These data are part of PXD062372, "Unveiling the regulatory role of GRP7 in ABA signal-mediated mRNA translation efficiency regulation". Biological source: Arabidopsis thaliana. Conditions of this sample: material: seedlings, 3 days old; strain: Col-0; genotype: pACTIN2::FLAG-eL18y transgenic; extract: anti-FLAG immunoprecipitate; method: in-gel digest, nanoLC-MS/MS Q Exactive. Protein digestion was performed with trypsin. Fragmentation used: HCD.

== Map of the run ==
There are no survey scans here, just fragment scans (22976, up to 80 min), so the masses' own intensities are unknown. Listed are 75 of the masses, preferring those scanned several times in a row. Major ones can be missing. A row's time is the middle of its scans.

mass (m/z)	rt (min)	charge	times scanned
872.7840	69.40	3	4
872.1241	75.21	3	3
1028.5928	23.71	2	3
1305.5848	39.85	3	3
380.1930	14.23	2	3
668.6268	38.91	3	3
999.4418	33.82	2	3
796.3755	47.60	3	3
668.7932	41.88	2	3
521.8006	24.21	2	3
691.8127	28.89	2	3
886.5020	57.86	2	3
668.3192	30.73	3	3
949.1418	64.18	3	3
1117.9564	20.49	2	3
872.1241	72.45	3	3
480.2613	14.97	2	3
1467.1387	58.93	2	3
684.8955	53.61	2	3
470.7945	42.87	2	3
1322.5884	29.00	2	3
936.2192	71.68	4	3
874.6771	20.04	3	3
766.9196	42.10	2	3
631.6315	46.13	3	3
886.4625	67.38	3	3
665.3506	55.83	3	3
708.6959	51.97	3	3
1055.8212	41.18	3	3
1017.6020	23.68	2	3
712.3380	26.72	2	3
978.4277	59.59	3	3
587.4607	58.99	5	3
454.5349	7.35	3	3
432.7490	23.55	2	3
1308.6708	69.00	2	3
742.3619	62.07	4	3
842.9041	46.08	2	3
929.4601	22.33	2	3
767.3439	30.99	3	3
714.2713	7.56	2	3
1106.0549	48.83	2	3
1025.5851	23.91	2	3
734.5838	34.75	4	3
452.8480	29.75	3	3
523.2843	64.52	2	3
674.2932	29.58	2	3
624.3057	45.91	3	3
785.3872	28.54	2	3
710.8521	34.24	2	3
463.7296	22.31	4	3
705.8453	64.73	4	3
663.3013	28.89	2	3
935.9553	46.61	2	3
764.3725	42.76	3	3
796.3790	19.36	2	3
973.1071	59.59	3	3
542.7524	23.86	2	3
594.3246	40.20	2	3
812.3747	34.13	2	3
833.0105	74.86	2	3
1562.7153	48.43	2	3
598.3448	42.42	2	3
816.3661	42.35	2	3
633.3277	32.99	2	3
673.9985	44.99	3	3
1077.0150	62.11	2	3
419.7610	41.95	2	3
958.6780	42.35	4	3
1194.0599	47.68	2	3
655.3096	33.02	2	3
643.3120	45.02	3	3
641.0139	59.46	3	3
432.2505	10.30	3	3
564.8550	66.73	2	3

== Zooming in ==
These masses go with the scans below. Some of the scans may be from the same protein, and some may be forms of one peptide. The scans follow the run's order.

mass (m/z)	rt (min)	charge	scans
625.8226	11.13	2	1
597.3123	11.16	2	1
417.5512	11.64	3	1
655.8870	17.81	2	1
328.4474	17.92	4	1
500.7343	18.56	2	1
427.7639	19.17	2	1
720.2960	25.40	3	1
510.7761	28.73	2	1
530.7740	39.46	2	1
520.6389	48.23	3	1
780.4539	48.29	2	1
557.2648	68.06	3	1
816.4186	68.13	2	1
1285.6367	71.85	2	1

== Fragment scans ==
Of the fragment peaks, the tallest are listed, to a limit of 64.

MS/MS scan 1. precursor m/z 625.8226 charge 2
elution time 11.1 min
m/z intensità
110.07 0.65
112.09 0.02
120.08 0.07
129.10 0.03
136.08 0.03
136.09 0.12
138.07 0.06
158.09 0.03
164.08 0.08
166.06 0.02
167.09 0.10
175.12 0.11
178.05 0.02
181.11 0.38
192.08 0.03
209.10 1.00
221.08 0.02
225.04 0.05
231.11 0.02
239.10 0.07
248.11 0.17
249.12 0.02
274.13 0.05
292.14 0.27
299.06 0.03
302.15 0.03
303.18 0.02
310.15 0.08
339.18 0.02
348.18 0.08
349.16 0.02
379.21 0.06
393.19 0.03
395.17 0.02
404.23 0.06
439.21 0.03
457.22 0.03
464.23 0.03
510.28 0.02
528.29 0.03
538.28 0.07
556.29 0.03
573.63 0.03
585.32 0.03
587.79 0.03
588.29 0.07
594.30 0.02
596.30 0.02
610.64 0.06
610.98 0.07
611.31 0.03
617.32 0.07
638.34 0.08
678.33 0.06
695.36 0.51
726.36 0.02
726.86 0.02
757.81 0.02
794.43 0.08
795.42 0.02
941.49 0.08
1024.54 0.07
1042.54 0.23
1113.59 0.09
Proposed peptide: HATFVPH(cam)TAGR, 75%
Explained peaks: b2 = 209.10 | H immonium = 110.07 | y6 = 695.36 | a2 = 181.11 | b3-H2O = 292.14 | y9 = 1042.54 | y1 = 175.12 | y10 = 1113.59 | y8 = 941.49 | y6(2+) = 348.18 | y7 = 794.43 | b3 = 310.15 | y9-H2O = 1024.54 | b5-H2O = 538.28 | F immonium = 120.08 | prec-NH3(2+) = 617.32 | y4 = 404.23 | y6-NH3 = 678.33 | a5 = 528.29 | b4-H2O = 439.21 | b4 = 457.22 | internal PH(cam)T = 393.19 | b5 = 556.29 | y1-NH3 = 158.09 | internal PH(cam)TA = 464.23 | y3 = 303.18 | internal TF = 249.12 | internal TF-H2O = 231.11 | y6-H2O(2+) = 339.18 | R-NH3 immonium = 112.09

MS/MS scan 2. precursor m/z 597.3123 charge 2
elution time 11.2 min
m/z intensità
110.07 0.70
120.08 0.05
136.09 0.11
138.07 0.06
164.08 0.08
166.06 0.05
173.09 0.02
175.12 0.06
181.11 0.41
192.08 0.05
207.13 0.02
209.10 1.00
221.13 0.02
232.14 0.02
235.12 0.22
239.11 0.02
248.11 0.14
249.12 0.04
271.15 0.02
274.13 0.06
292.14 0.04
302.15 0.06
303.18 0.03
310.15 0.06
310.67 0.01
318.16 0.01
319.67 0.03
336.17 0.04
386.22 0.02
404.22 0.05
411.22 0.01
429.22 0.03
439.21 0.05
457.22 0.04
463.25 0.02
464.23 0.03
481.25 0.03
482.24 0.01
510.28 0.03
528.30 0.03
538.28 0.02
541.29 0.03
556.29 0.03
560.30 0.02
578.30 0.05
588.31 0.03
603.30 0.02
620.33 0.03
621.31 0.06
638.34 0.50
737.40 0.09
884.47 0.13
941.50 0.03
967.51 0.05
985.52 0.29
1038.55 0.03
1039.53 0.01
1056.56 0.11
Proposed peptide: HATFVPHTAGR, 99%
Explained peaks: b2 = 209.10 | H immonium = 110.07 | y6 = 638.34 | a2 = 181.11 | y9 = 985.52 | internal PH = 235.12 | y8 = 884.47 | y10 = 1056.56 | y7 = 737.40 | b3 = 310.15 | y6-NH3 = 621.31 | y1 = 175.12 | y4 = 404.22 | y9-H2O = 967.51 | b4-H2O = 439.21 | F immonium = 120.08 | b4 = 457.22 | b3-H2O = 292.14 | internal PHT = 336.17 | internal TF = 249.12 | b5 = 556.29 | a5 = 528.30 | y5 = 541.29 | y6(2+) = 319.67 | internal FVPH = 481.25 | y6-H2O = 620.33 | a4 = 429.22 | y10-H2O = 1038.55 | y3 = 303.18 | prec-H2O(2+) = 588.31 | b5-H2O = 538.28 | internal AT = 173.09 | y2 = 232.14 | y4-H2O = 386.22 | internal HT = 239.11 | y5(2+) = 271.15 | internal TF-CO = 221.13 | internal PH-CO = 207.13 | y10-NH3 = 1039.53 | y6-H2O(2+) = 310.67 | internal PHT-H2O = 318.16

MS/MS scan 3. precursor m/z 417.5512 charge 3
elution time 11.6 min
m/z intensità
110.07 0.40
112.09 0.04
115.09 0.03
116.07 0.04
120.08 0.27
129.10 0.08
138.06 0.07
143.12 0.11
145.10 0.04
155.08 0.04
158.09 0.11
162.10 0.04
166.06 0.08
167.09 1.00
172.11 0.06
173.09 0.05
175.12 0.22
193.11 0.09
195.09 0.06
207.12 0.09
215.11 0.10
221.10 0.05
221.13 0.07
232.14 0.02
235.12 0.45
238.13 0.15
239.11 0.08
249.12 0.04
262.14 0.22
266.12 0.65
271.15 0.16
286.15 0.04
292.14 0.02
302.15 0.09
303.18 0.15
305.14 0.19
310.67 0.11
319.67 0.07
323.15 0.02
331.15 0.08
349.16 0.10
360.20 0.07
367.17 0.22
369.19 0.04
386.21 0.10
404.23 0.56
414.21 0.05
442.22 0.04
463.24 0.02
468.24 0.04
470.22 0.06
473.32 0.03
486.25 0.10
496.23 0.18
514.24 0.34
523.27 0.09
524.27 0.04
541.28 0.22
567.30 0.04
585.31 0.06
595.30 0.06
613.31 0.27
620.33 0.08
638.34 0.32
Proposed peptide: (cam)-HATFVPHTAGR, 45%; else H(cam)ATFVPHTAGR, 40%
Too few site-determining ions to place the modification firmly.
Explained peaks, taking the likeliest candidate: a1 = 167.09 | b2 = 266.12 | y4 = 404.23 | internal PH = 235.12 | H immonium = 110.07 | b4 = 514.24 | y6 = 638.34 | F immonium = 120.08 | b5 = 613.31 | y5 = 541.28 | y1 = 175.12 | y5-H2O(2+) = 262.14 | b3 = 367.17 | b4-H2O = 496.23 | y5(2+) = 271.15 | y3 = 303.18 | a2 = 238.13 | y6-H2O(2+) = 310.67 | y1-NH3 = 158.09 | a4 = 486.25 | y2-NH3 = 215.11 | b3-H2O = 349.16 | y4-H2O = 386.21 | internal PH-CO = 207.12 | y5-H2O = 523.27 | y6-H2O = 620.33 | internal HT = 239.11 | internal TF-CO = 221.13 | y6(2+) = 319.67 | y7-H2O(2+) = 360.20 | a5 = 585.31 | b1 = 195.09 | b5-H2O = 595.30 | internal AT = 173.09 | internal HT-H2O = 221.10 | internal TF = 249.12 | y3-NH3 = 286.15 | internal AT-H2O = 155.08 | R-NH3 immonium = 112.09 | internal AT-CO = 145.10 | y2 = 232.14

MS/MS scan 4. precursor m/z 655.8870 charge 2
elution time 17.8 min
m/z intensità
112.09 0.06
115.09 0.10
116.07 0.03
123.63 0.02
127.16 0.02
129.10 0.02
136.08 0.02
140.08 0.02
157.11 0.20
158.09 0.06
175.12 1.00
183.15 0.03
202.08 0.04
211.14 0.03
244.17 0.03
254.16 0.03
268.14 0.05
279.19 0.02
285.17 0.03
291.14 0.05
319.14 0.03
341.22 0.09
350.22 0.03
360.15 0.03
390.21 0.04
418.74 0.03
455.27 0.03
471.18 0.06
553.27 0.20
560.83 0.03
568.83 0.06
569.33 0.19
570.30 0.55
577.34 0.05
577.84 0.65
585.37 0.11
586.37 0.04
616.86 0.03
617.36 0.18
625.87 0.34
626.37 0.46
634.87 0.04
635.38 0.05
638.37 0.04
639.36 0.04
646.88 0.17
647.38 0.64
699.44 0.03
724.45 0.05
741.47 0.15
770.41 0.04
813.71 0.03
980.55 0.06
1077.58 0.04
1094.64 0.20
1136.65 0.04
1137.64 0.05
Proposed peptide: RQAVDISPLRR, 99%
Explained peaks: y1 = 175.12 | y10(2+) = 577.84 | prec-NH3(2+) = 647.38 | b5 = 570.30 | y1-H2O = 157.11 | b5-NH3 = 553.27 | y10-NH3(2+) = 569.33 | prec-H2O(2+) = 646.88 | y6 = 741.47 | y1-NH3 = 158.09 | b10(2+) = 568.83 | b9 = 980.55 | R-NH3 immonium = 112.09 | b2-NH3 = 268.14 | y10-NH3 = 1137.64 | y6-NH3 = 724.45 | b10 = 1136.65 | b7 = 770.41 | b4 = 455.27 | internal PL = 211.14 | internal PL-CO = 183.15 | b2 = 285.17

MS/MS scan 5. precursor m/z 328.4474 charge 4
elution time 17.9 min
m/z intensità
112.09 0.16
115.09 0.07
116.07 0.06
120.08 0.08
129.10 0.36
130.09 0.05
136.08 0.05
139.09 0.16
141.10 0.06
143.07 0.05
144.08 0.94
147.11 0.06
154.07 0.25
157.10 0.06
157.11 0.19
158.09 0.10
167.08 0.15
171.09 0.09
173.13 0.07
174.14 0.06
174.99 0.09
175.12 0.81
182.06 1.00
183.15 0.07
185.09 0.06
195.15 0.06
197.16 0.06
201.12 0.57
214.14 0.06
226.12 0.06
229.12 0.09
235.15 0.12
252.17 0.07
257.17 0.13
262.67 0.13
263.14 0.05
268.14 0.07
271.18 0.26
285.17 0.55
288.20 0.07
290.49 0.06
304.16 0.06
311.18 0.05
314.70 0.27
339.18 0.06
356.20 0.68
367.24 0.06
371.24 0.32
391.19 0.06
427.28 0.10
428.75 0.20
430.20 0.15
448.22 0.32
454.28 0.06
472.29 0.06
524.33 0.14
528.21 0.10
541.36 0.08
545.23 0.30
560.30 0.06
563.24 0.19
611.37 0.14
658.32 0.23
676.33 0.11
Proposed peptide: RQAVDISPLRR, 99%
Explained peaks: y1 = 175.12 | b3 = 356.20 | b2 = 285.17 | y6(2+) = 371.24 | y5(2+) = 314.70 | y4(2+) = 271.18 | y7(2+) = 428.75 | y1-H2O = 157.11 | R-NH3 immonium = 112.09 | y5-NH3 = 611.37 | y4-NH3 = 524.33 | a2 = 257.17 | y4-NH3(2+) = 262.67 | y1-NH3 = 158.09 | y3-NH3 = 427.28 | y4 = 541.36 | b2-NH3 = 268.14 | internal PLR = 367.24 | internal SPLR = 454.28 | b3-NH3 = 339.18 | y3-NH3(2+) = 214.14

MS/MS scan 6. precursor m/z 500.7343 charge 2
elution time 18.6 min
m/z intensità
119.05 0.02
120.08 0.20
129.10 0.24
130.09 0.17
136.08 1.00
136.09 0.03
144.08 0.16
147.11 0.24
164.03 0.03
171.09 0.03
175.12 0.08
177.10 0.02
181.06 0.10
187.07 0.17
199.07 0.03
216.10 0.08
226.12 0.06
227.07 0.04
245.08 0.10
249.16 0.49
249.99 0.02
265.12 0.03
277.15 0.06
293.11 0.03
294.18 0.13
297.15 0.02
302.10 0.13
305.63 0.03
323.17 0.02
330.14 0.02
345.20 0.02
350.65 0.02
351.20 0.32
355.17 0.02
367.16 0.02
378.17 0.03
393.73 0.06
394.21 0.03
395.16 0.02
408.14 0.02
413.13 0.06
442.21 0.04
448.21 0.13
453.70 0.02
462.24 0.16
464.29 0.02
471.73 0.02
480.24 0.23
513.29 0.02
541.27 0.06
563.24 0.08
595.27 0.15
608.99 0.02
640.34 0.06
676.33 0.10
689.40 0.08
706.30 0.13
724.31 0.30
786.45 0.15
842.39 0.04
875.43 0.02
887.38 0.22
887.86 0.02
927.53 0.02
Proposed peptide: IYEDEGFK, 99%
Explained peaks: Y immonium = 136.08 | a2 = 249.16 | y3 = 351.20 | y6 = 724.31 | y1 = 147.11 | y1-H2O = 129.10 | y4 = 480.24 | y7 = 887.38 | F immonium = 120.08 | internal EG = 187.07 | y1-NH3 = 130.09 | y4-H2O = 462.24 | y5 = 595.27 | y6-H2O = 706.30 | internal DEG = 302.10 | y2 = 294.18 | internal ED = 245.08 | b2 = 277.15 | internal ED-H2O = 227.07 | internal YE = 293.11 | internal YE-CO = 265.12 | internal YED = 408.14

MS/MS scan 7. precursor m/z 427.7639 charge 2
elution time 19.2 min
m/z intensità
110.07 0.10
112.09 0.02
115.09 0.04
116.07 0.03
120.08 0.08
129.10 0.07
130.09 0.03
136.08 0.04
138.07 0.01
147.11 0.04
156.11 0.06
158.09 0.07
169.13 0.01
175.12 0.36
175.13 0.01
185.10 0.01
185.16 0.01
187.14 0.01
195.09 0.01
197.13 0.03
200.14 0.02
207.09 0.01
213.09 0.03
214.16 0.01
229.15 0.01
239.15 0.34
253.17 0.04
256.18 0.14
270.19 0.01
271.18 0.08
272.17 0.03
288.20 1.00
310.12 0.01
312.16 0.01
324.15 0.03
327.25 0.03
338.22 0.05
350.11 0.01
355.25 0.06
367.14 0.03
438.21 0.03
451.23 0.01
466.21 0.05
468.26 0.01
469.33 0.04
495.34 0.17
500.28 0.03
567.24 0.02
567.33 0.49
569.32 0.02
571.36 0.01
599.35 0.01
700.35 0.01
Proposed peptide: VRVPDIR, 80%
Explained peaks: y2 = 288.20 | b5 = 567.33 | y1 = 175.12 | b2-NH3 = 239.15 | b2 = 256.18 | y2-NH3 = 271.18 | y1-NH3 = 158.09 | b3 = 355.25 | b3-NH3 = 338.22 | internal VP = 197.13 | a3 = 327.25 | internal PD = 213.09 | y4 = 500.28 | R-NH3 immonium = 112.09 | y2-H2O = 270.19 | internal RVPD = 468.26 | internal VPD = 312.16 | y5 = 599.35 | internal VP-CO = 169.13

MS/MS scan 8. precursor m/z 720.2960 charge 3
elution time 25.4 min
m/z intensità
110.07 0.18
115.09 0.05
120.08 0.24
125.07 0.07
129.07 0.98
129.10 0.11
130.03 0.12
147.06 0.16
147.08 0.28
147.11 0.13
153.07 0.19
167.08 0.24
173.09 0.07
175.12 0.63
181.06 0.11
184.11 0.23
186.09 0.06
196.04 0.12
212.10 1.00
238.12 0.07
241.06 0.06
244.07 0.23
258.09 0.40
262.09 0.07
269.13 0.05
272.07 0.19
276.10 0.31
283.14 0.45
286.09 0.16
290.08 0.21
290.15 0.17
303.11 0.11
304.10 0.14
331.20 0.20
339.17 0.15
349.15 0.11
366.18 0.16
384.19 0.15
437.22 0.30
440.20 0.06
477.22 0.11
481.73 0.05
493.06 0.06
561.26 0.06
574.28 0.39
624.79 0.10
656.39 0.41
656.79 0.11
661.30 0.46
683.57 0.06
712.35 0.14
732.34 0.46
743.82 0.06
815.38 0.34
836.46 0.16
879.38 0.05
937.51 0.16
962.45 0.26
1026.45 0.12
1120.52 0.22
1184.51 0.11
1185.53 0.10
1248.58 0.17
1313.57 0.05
Proposed peptide: EC(cam)PSVSC(cam)GPGTFM(ox)ASHFDR picked at isotope +1, 99%
Explained peaks: internal GPG = 212.10 | y1 = 175.12 | y6 = 732.34 | y5 = 661.30 | y4 = 574.28 | y7-CH4SO = 815.38 | y3 = 437.22 | y8-CH4SO = 962.45 | F immonium = 120.08 | y10-CH4SO = 1120.52 | b2 = 290.08 | b2-H2O = 272.07 | H immonium = 110.07 | y2 = 290.15 | y8 = 1026.45 | y10 = 1184.51 | a2 = 262.09 | y7(2+) = 440.20 | y7 = 879.38

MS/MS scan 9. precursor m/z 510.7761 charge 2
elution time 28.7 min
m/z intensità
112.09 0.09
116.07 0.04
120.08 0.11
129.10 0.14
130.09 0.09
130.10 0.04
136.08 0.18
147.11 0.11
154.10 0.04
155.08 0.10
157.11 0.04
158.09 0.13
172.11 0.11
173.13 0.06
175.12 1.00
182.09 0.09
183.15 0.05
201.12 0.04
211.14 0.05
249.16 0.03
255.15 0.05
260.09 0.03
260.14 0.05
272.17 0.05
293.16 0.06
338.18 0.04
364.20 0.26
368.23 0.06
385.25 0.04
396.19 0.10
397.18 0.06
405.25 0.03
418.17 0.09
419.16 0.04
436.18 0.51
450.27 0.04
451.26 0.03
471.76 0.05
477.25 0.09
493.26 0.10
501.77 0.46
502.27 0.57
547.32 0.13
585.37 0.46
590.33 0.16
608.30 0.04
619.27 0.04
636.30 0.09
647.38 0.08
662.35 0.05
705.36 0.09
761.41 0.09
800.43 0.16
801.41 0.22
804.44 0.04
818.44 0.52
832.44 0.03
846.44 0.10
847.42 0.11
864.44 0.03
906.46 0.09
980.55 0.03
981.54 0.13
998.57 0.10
Proposed peptide: unassigned

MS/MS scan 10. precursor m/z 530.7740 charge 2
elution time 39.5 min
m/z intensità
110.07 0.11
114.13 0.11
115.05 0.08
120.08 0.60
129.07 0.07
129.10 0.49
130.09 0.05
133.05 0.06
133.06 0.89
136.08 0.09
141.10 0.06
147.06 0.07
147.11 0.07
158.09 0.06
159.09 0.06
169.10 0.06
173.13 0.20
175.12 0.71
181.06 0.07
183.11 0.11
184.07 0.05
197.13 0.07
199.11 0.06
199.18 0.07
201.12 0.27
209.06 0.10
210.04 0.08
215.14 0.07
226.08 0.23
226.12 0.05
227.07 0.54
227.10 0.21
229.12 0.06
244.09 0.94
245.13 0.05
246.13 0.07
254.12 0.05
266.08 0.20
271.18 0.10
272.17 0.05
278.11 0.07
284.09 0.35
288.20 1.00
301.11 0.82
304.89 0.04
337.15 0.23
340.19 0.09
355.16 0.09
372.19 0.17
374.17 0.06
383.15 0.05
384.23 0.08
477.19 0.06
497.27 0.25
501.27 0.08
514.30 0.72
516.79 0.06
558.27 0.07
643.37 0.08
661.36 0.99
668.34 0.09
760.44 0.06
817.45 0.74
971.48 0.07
Proposed peptide: DQGVFPEIR, 99%
Explained peaks: y2 = 288.20 | y5 = 661.36 | b2 = 244.09 | b3 = 301.11 | y7 = 817.45 | y4 = 514.30 | y1 = 175.12 | F immonium = 120.08 | b2-NH3 = 227.07 | b3-NH3 = 284.09 | y4-NH3 = 497.27 | b2-H2O = 226.08 | internal PE = 227.10 | y2-NH3 = 271.18 | internal PEI = 340.19 | internal PE-CO = 199.11 | y6 = 760.44 | y1-NH3 = 158.09 | internal FPE = 374.17 | internal FP = 245.13 | b4-NH3 = 383.15

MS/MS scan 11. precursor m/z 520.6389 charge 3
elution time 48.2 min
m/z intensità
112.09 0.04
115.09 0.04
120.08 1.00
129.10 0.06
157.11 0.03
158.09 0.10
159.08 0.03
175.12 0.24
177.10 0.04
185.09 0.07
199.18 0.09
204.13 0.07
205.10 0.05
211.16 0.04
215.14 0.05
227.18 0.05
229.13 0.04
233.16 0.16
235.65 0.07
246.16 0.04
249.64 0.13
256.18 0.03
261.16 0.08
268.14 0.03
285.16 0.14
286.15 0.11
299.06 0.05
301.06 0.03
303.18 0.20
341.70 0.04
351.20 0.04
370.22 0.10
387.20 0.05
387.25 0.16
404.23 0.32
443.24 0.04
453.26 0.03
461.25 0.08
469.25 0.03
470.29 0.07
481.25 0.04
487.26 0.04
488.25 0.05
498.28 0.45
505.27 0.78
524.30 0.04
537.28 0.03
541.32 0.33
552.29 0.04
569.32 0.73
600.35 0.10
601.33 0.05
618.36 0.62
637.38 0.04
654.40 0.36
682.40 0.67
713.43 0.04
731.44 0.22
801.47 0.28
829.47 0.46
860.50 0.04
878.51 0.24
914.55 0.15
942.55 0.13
Proposed peptide: RVNQAIFLLTTGAR, 50%; else RVNQAIFLITTGAR, 50%
Leucine and isoleucine cannot be told apart here.
Explained peaks, taking the likeliest candidate: b2-NH3(2+) = 120.08 | y5 = 505.27 | b5 = 569.32 | b6 = 682.40 | y6 = 618.36 | b7 = 829.47 | b4 = 498.28 | a6 = 654.40 | a5 = 541.32 | y4 = 404.23 | a7 = 801.47 | y8 = 878.51 | y1 = 175.12 | y7 = 731.44 | y3 = 303.18 | internal IF-CO = 233.16 | a8 = 914.55 | b5(2+) = 285.16 | b8 = 942.55 | b4(2+) = 249.64 | y3-NH3 = 286.15 | y1-NH3 = 158.09 | y6-H2O = 600.35 | b3 = 370.22 | internal LL-CO = 199.18 | internal IF = 261.16 | internal LL = 227.18 | y6-NH3 = 601.33 | internal LT = 215.14 | y4-NH3 = 387.20 | y5-NH3 = 488.25 | y8-H2O = 860.50 | b6(2+) = 341.70 | R-NH3 immonium = 112.09 | b5-NH3 = 552.29 | y2-NH3 = 229.13 | y2 = 246.16 | b4-NH3 = 481.25 | y5-H2O = 487.26 | b3-NH3(2+) = 177.10 | y7-H2O = 713.43 | b2 = 256.18 | internal TG = 159.08 | y1-H2O = 157.11

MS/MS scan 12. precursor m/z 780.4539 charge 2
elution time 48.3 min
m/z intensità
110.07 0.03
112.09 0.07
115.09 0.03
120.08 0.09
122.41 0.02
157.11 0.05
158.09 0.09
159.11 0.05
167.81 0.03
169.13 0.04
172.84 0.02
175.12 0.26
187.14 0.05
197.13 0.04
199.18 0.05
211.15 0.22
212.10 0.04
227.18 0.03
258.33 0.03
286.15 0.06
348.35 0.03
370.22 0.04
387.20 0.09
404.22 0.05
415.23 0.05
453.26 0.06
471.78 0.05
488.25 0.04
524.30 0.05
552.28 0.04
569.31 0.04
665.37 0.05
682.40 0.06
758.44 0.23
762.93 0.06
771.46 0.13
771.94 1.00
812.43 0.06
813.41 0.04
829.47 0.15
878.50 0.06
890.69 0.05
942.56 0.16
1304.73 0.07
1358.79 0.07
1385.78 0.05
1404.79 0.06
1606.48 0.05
Proposed peptide: RVNQAIFLLTTGAR, 50%; else RVNQAIFLITTGAR, 50%
Leucine and isoleucine cannot be told apart here.
Explained peaks, taking the likeliest candidate: prec-NH3(2+) = 771.94 | y1 = 175.12 | b8 = 942.56 | b7 = 829.47 | prec-H2O(2+) = 771.46 | y4-NH3 = 387.20 | y1-NH3 = 158.09 | F immonium = 120.08 | R-NH3 immonium = 112.09 | y12 = 1304.73 | y3-NH3 = 286.15 | y8 = 878.50 | b7-NH3 = 812.43 | b6 = 682.40 | b13 = 1385.78 | b6-NH3 = 665.37 | y1-H2O = 157.11 | y4 = 404.22 | b8(2+) = 471.78 | internal LL-CO = 199.18 | b7(2+) = 415.23 | b5-NH3 = 552.28 | b3 = 370.22 | b5 = 569.31 | y5-NH3 = 488.25 | internal LL = 227.18

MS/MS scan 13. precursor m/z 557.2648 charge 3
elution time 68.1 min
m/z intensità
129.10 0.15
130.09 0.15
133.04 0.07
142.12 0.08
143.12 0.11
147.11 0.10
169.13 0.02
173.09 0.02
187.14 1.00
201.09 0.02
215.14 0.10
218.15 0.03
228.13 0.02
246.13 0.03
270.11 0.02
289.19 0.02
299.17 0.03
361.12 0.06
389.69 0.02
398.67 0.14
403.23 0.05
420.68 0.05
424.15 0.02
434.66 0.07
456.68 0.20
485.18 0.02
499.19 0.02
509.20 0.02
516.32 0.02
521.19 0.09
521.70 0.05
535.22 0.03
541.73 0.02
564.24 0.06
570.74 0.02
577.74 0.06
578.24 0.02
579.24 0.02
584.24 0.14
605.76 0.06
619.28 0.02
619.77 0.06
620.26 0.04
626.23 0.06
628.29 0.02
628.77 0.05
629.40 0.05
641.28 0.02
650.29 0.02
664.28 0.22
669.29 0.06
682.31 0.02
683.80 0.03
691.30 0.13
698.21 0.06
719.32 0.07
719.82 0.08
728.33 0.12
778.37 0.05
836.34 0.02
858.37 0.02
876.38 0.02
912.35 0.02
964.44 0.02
Proposed peptide: TIAEC(cam)LADELINAAK with a calcium ion in place of two protons (+37.947 Da) (unlocalised), 90%
Explained peaks: a2 = 187.14 | y1-H2O = 129.10 | y1-NH3 = 130.09 | y13(2+) = 728.33 | y1 = 147.11 | b2 = 215.14 | y13-H2O(2+) isotope = 719.82 | y13-H2O(2+) = 719.32 | C(cam) immonium = 133.04 | internal AEC(cam) = 361.12 | y4 = 403.23 | y6 = 629.40 | y2 = 218.15 | internal INA = 299.17 | y12-H2O(2+) = 683.80 | internal AE = 201.09 | internal AE-CO = 173.09 | y11(2+) = 628.29 | y5 = 516.32 | y9-H2O = 964.44 | y3 = 289.19 | internal IN = 228.13 | b8 = 912.35 | y11-H2O(2+) = 619.28

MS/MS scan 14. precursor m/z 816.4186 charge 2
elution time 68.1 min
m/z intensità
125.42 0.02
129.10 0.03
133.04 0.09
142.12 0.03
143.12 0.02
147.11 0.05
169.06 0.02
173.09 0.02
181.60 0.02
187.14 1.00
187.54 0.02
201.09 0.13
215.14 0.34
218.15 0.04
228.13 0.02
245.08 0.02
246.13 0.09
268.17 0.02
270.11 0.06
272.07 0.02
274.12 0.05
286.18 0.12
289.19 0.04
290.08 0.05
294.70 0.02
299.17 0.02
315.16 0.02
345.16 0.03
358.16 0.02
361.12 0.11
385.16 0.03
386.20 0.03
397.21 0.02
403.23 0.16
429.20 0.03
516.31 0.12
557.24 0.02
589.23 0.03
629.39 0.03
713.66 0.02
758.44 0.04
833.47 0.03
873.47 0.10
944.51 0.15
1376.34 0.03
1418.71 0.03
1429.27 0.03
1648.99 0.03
Relative to scan 13, this peptide measures about 37.95 Da lighter. Recurring here: that scan's b2, y1, y2, y3, y4, y5 and y6.
Proposed peptide: TIAEC(cam)LADELINAAK, 99%
Explained peaks: a2 = 187.14 | b2 = 215.14 | y4 = 403.23 | y9 = 944.51 | internal AE = 201.09 | b3 = 286.18 | y5 = 516.31 | internal AEC(cam) = 361.12 | y8 = 873.47 | C(cam) immonium = 133.04 | internal C(cam)L-CO = 246.13 | internal EC(cam) = 290.08 | internal C(cam)L = 274.12 | y1 = 147.11 | y3 = 289.19 | y7 = 758.44 | y2 = 218.15 | internal LADE = 429.20 | y6 = 629.39 | y1-H2O = 129.10 | internal C(cam)LA = 345.16 | y4-NH3 = 386.20 | internal INA = 299.17 | b5-H2O = 557.24 | internal DEL = 358.16 | internal AE-CO = 173.09 | internal DE = 245.08 | b3-H2O = 268.17 | b4-H2O = 397.21 | internal EC(cam)-H2O = 272.07 | internal IN = 228.13

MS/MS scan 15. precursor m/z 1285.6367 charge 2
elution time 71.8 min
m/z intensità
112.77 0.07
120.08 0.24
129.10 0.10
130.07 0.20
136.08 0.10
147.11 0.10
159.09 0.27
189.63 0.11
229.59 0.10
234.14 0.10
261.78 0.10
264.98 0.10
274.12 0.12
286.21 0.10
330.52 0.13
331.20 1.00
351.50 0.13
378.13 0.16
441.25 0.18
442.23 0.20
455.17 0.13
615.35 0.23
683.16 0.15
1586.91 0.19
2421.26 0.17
Proposed peptide: WSFDDVSVTDISLVDYIGVQPSK, 60%
Explained peaks: y3 = 331.20 | W immonium = 159.09 | F immonium = 120.08 | y6 = 615.35 | y4-H2O = 441.25 | internal FDD = 378.13 | b2 = 274.12 | y2 = 234.14 | y1 = 147.11 | y1-H2O = 129.10 | Y immonium = 136.08

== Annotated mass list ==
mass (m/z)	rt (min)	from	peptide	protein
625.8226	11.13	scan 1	HATFVPH(cam)TAGR (uncertain)	RPS5A (or a close relative), if the peptide is right
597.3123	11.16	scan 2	HATFVPHTAGR	RPS5A (or a close relative)
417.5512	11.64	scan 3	(cam)-HATFVPHTAGR (site uncertain)	RPS5A (or a close relative)
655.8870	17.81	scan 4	RQAVDISPLRR	RPS5A (or a close relative)
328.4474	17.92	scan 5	RQAVDISPLRR	RPS5A (or a close relative)
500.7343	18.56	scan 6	IYEDEGFK	PGM2
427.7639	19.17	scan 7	VRVPDIR (uncertain)	PGM2, if the peptide is right
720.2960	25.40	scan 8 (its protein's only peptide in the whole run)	EC(cam)PSVSC(cam)GPGTFM(ox)ASHFDR picked at isotope +1	RPS27AA (rests on one peptide)
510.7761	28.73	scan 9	no label	-
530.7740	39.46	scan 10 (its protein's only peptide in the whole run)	DQGVFPEIR	RPL5 (rests on one peptide)
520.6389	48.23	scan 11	RVNQAIFLLTTGAR (I or L uncertain)	RPS5A (or a close relative)
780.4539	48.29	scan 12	RVNQAIFLLTTGAR (I or L uncertain)	RPS5A (or a close relative)
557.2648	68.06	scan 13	TIAEC(cam)LADELINAAK, carrying a calcium ion in place of two protons (+37.947 Da) at an undetermined site	RPS5A (or a close relative)
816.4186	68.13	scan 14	TIAEC(cam)LADELINAAK	RPS5A (or a close relative)
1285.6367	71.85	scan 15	WSFDDVSVTDISLVDYIGVQPSK (uncertain)	RPS5A, if the peptide is right

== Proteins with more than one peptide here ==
- Scans 2, 3, 4, 5, 11, 12, 13 and 14: 4 peptides of Small ribosomal subunit protein uS7z (RPS5A, Q9ZUT9). These scans cover residues 48-58, 139-162 and 171-185 of its 207 residues. Each could also come from a close relative. Scans 1 and 15 may belong here too.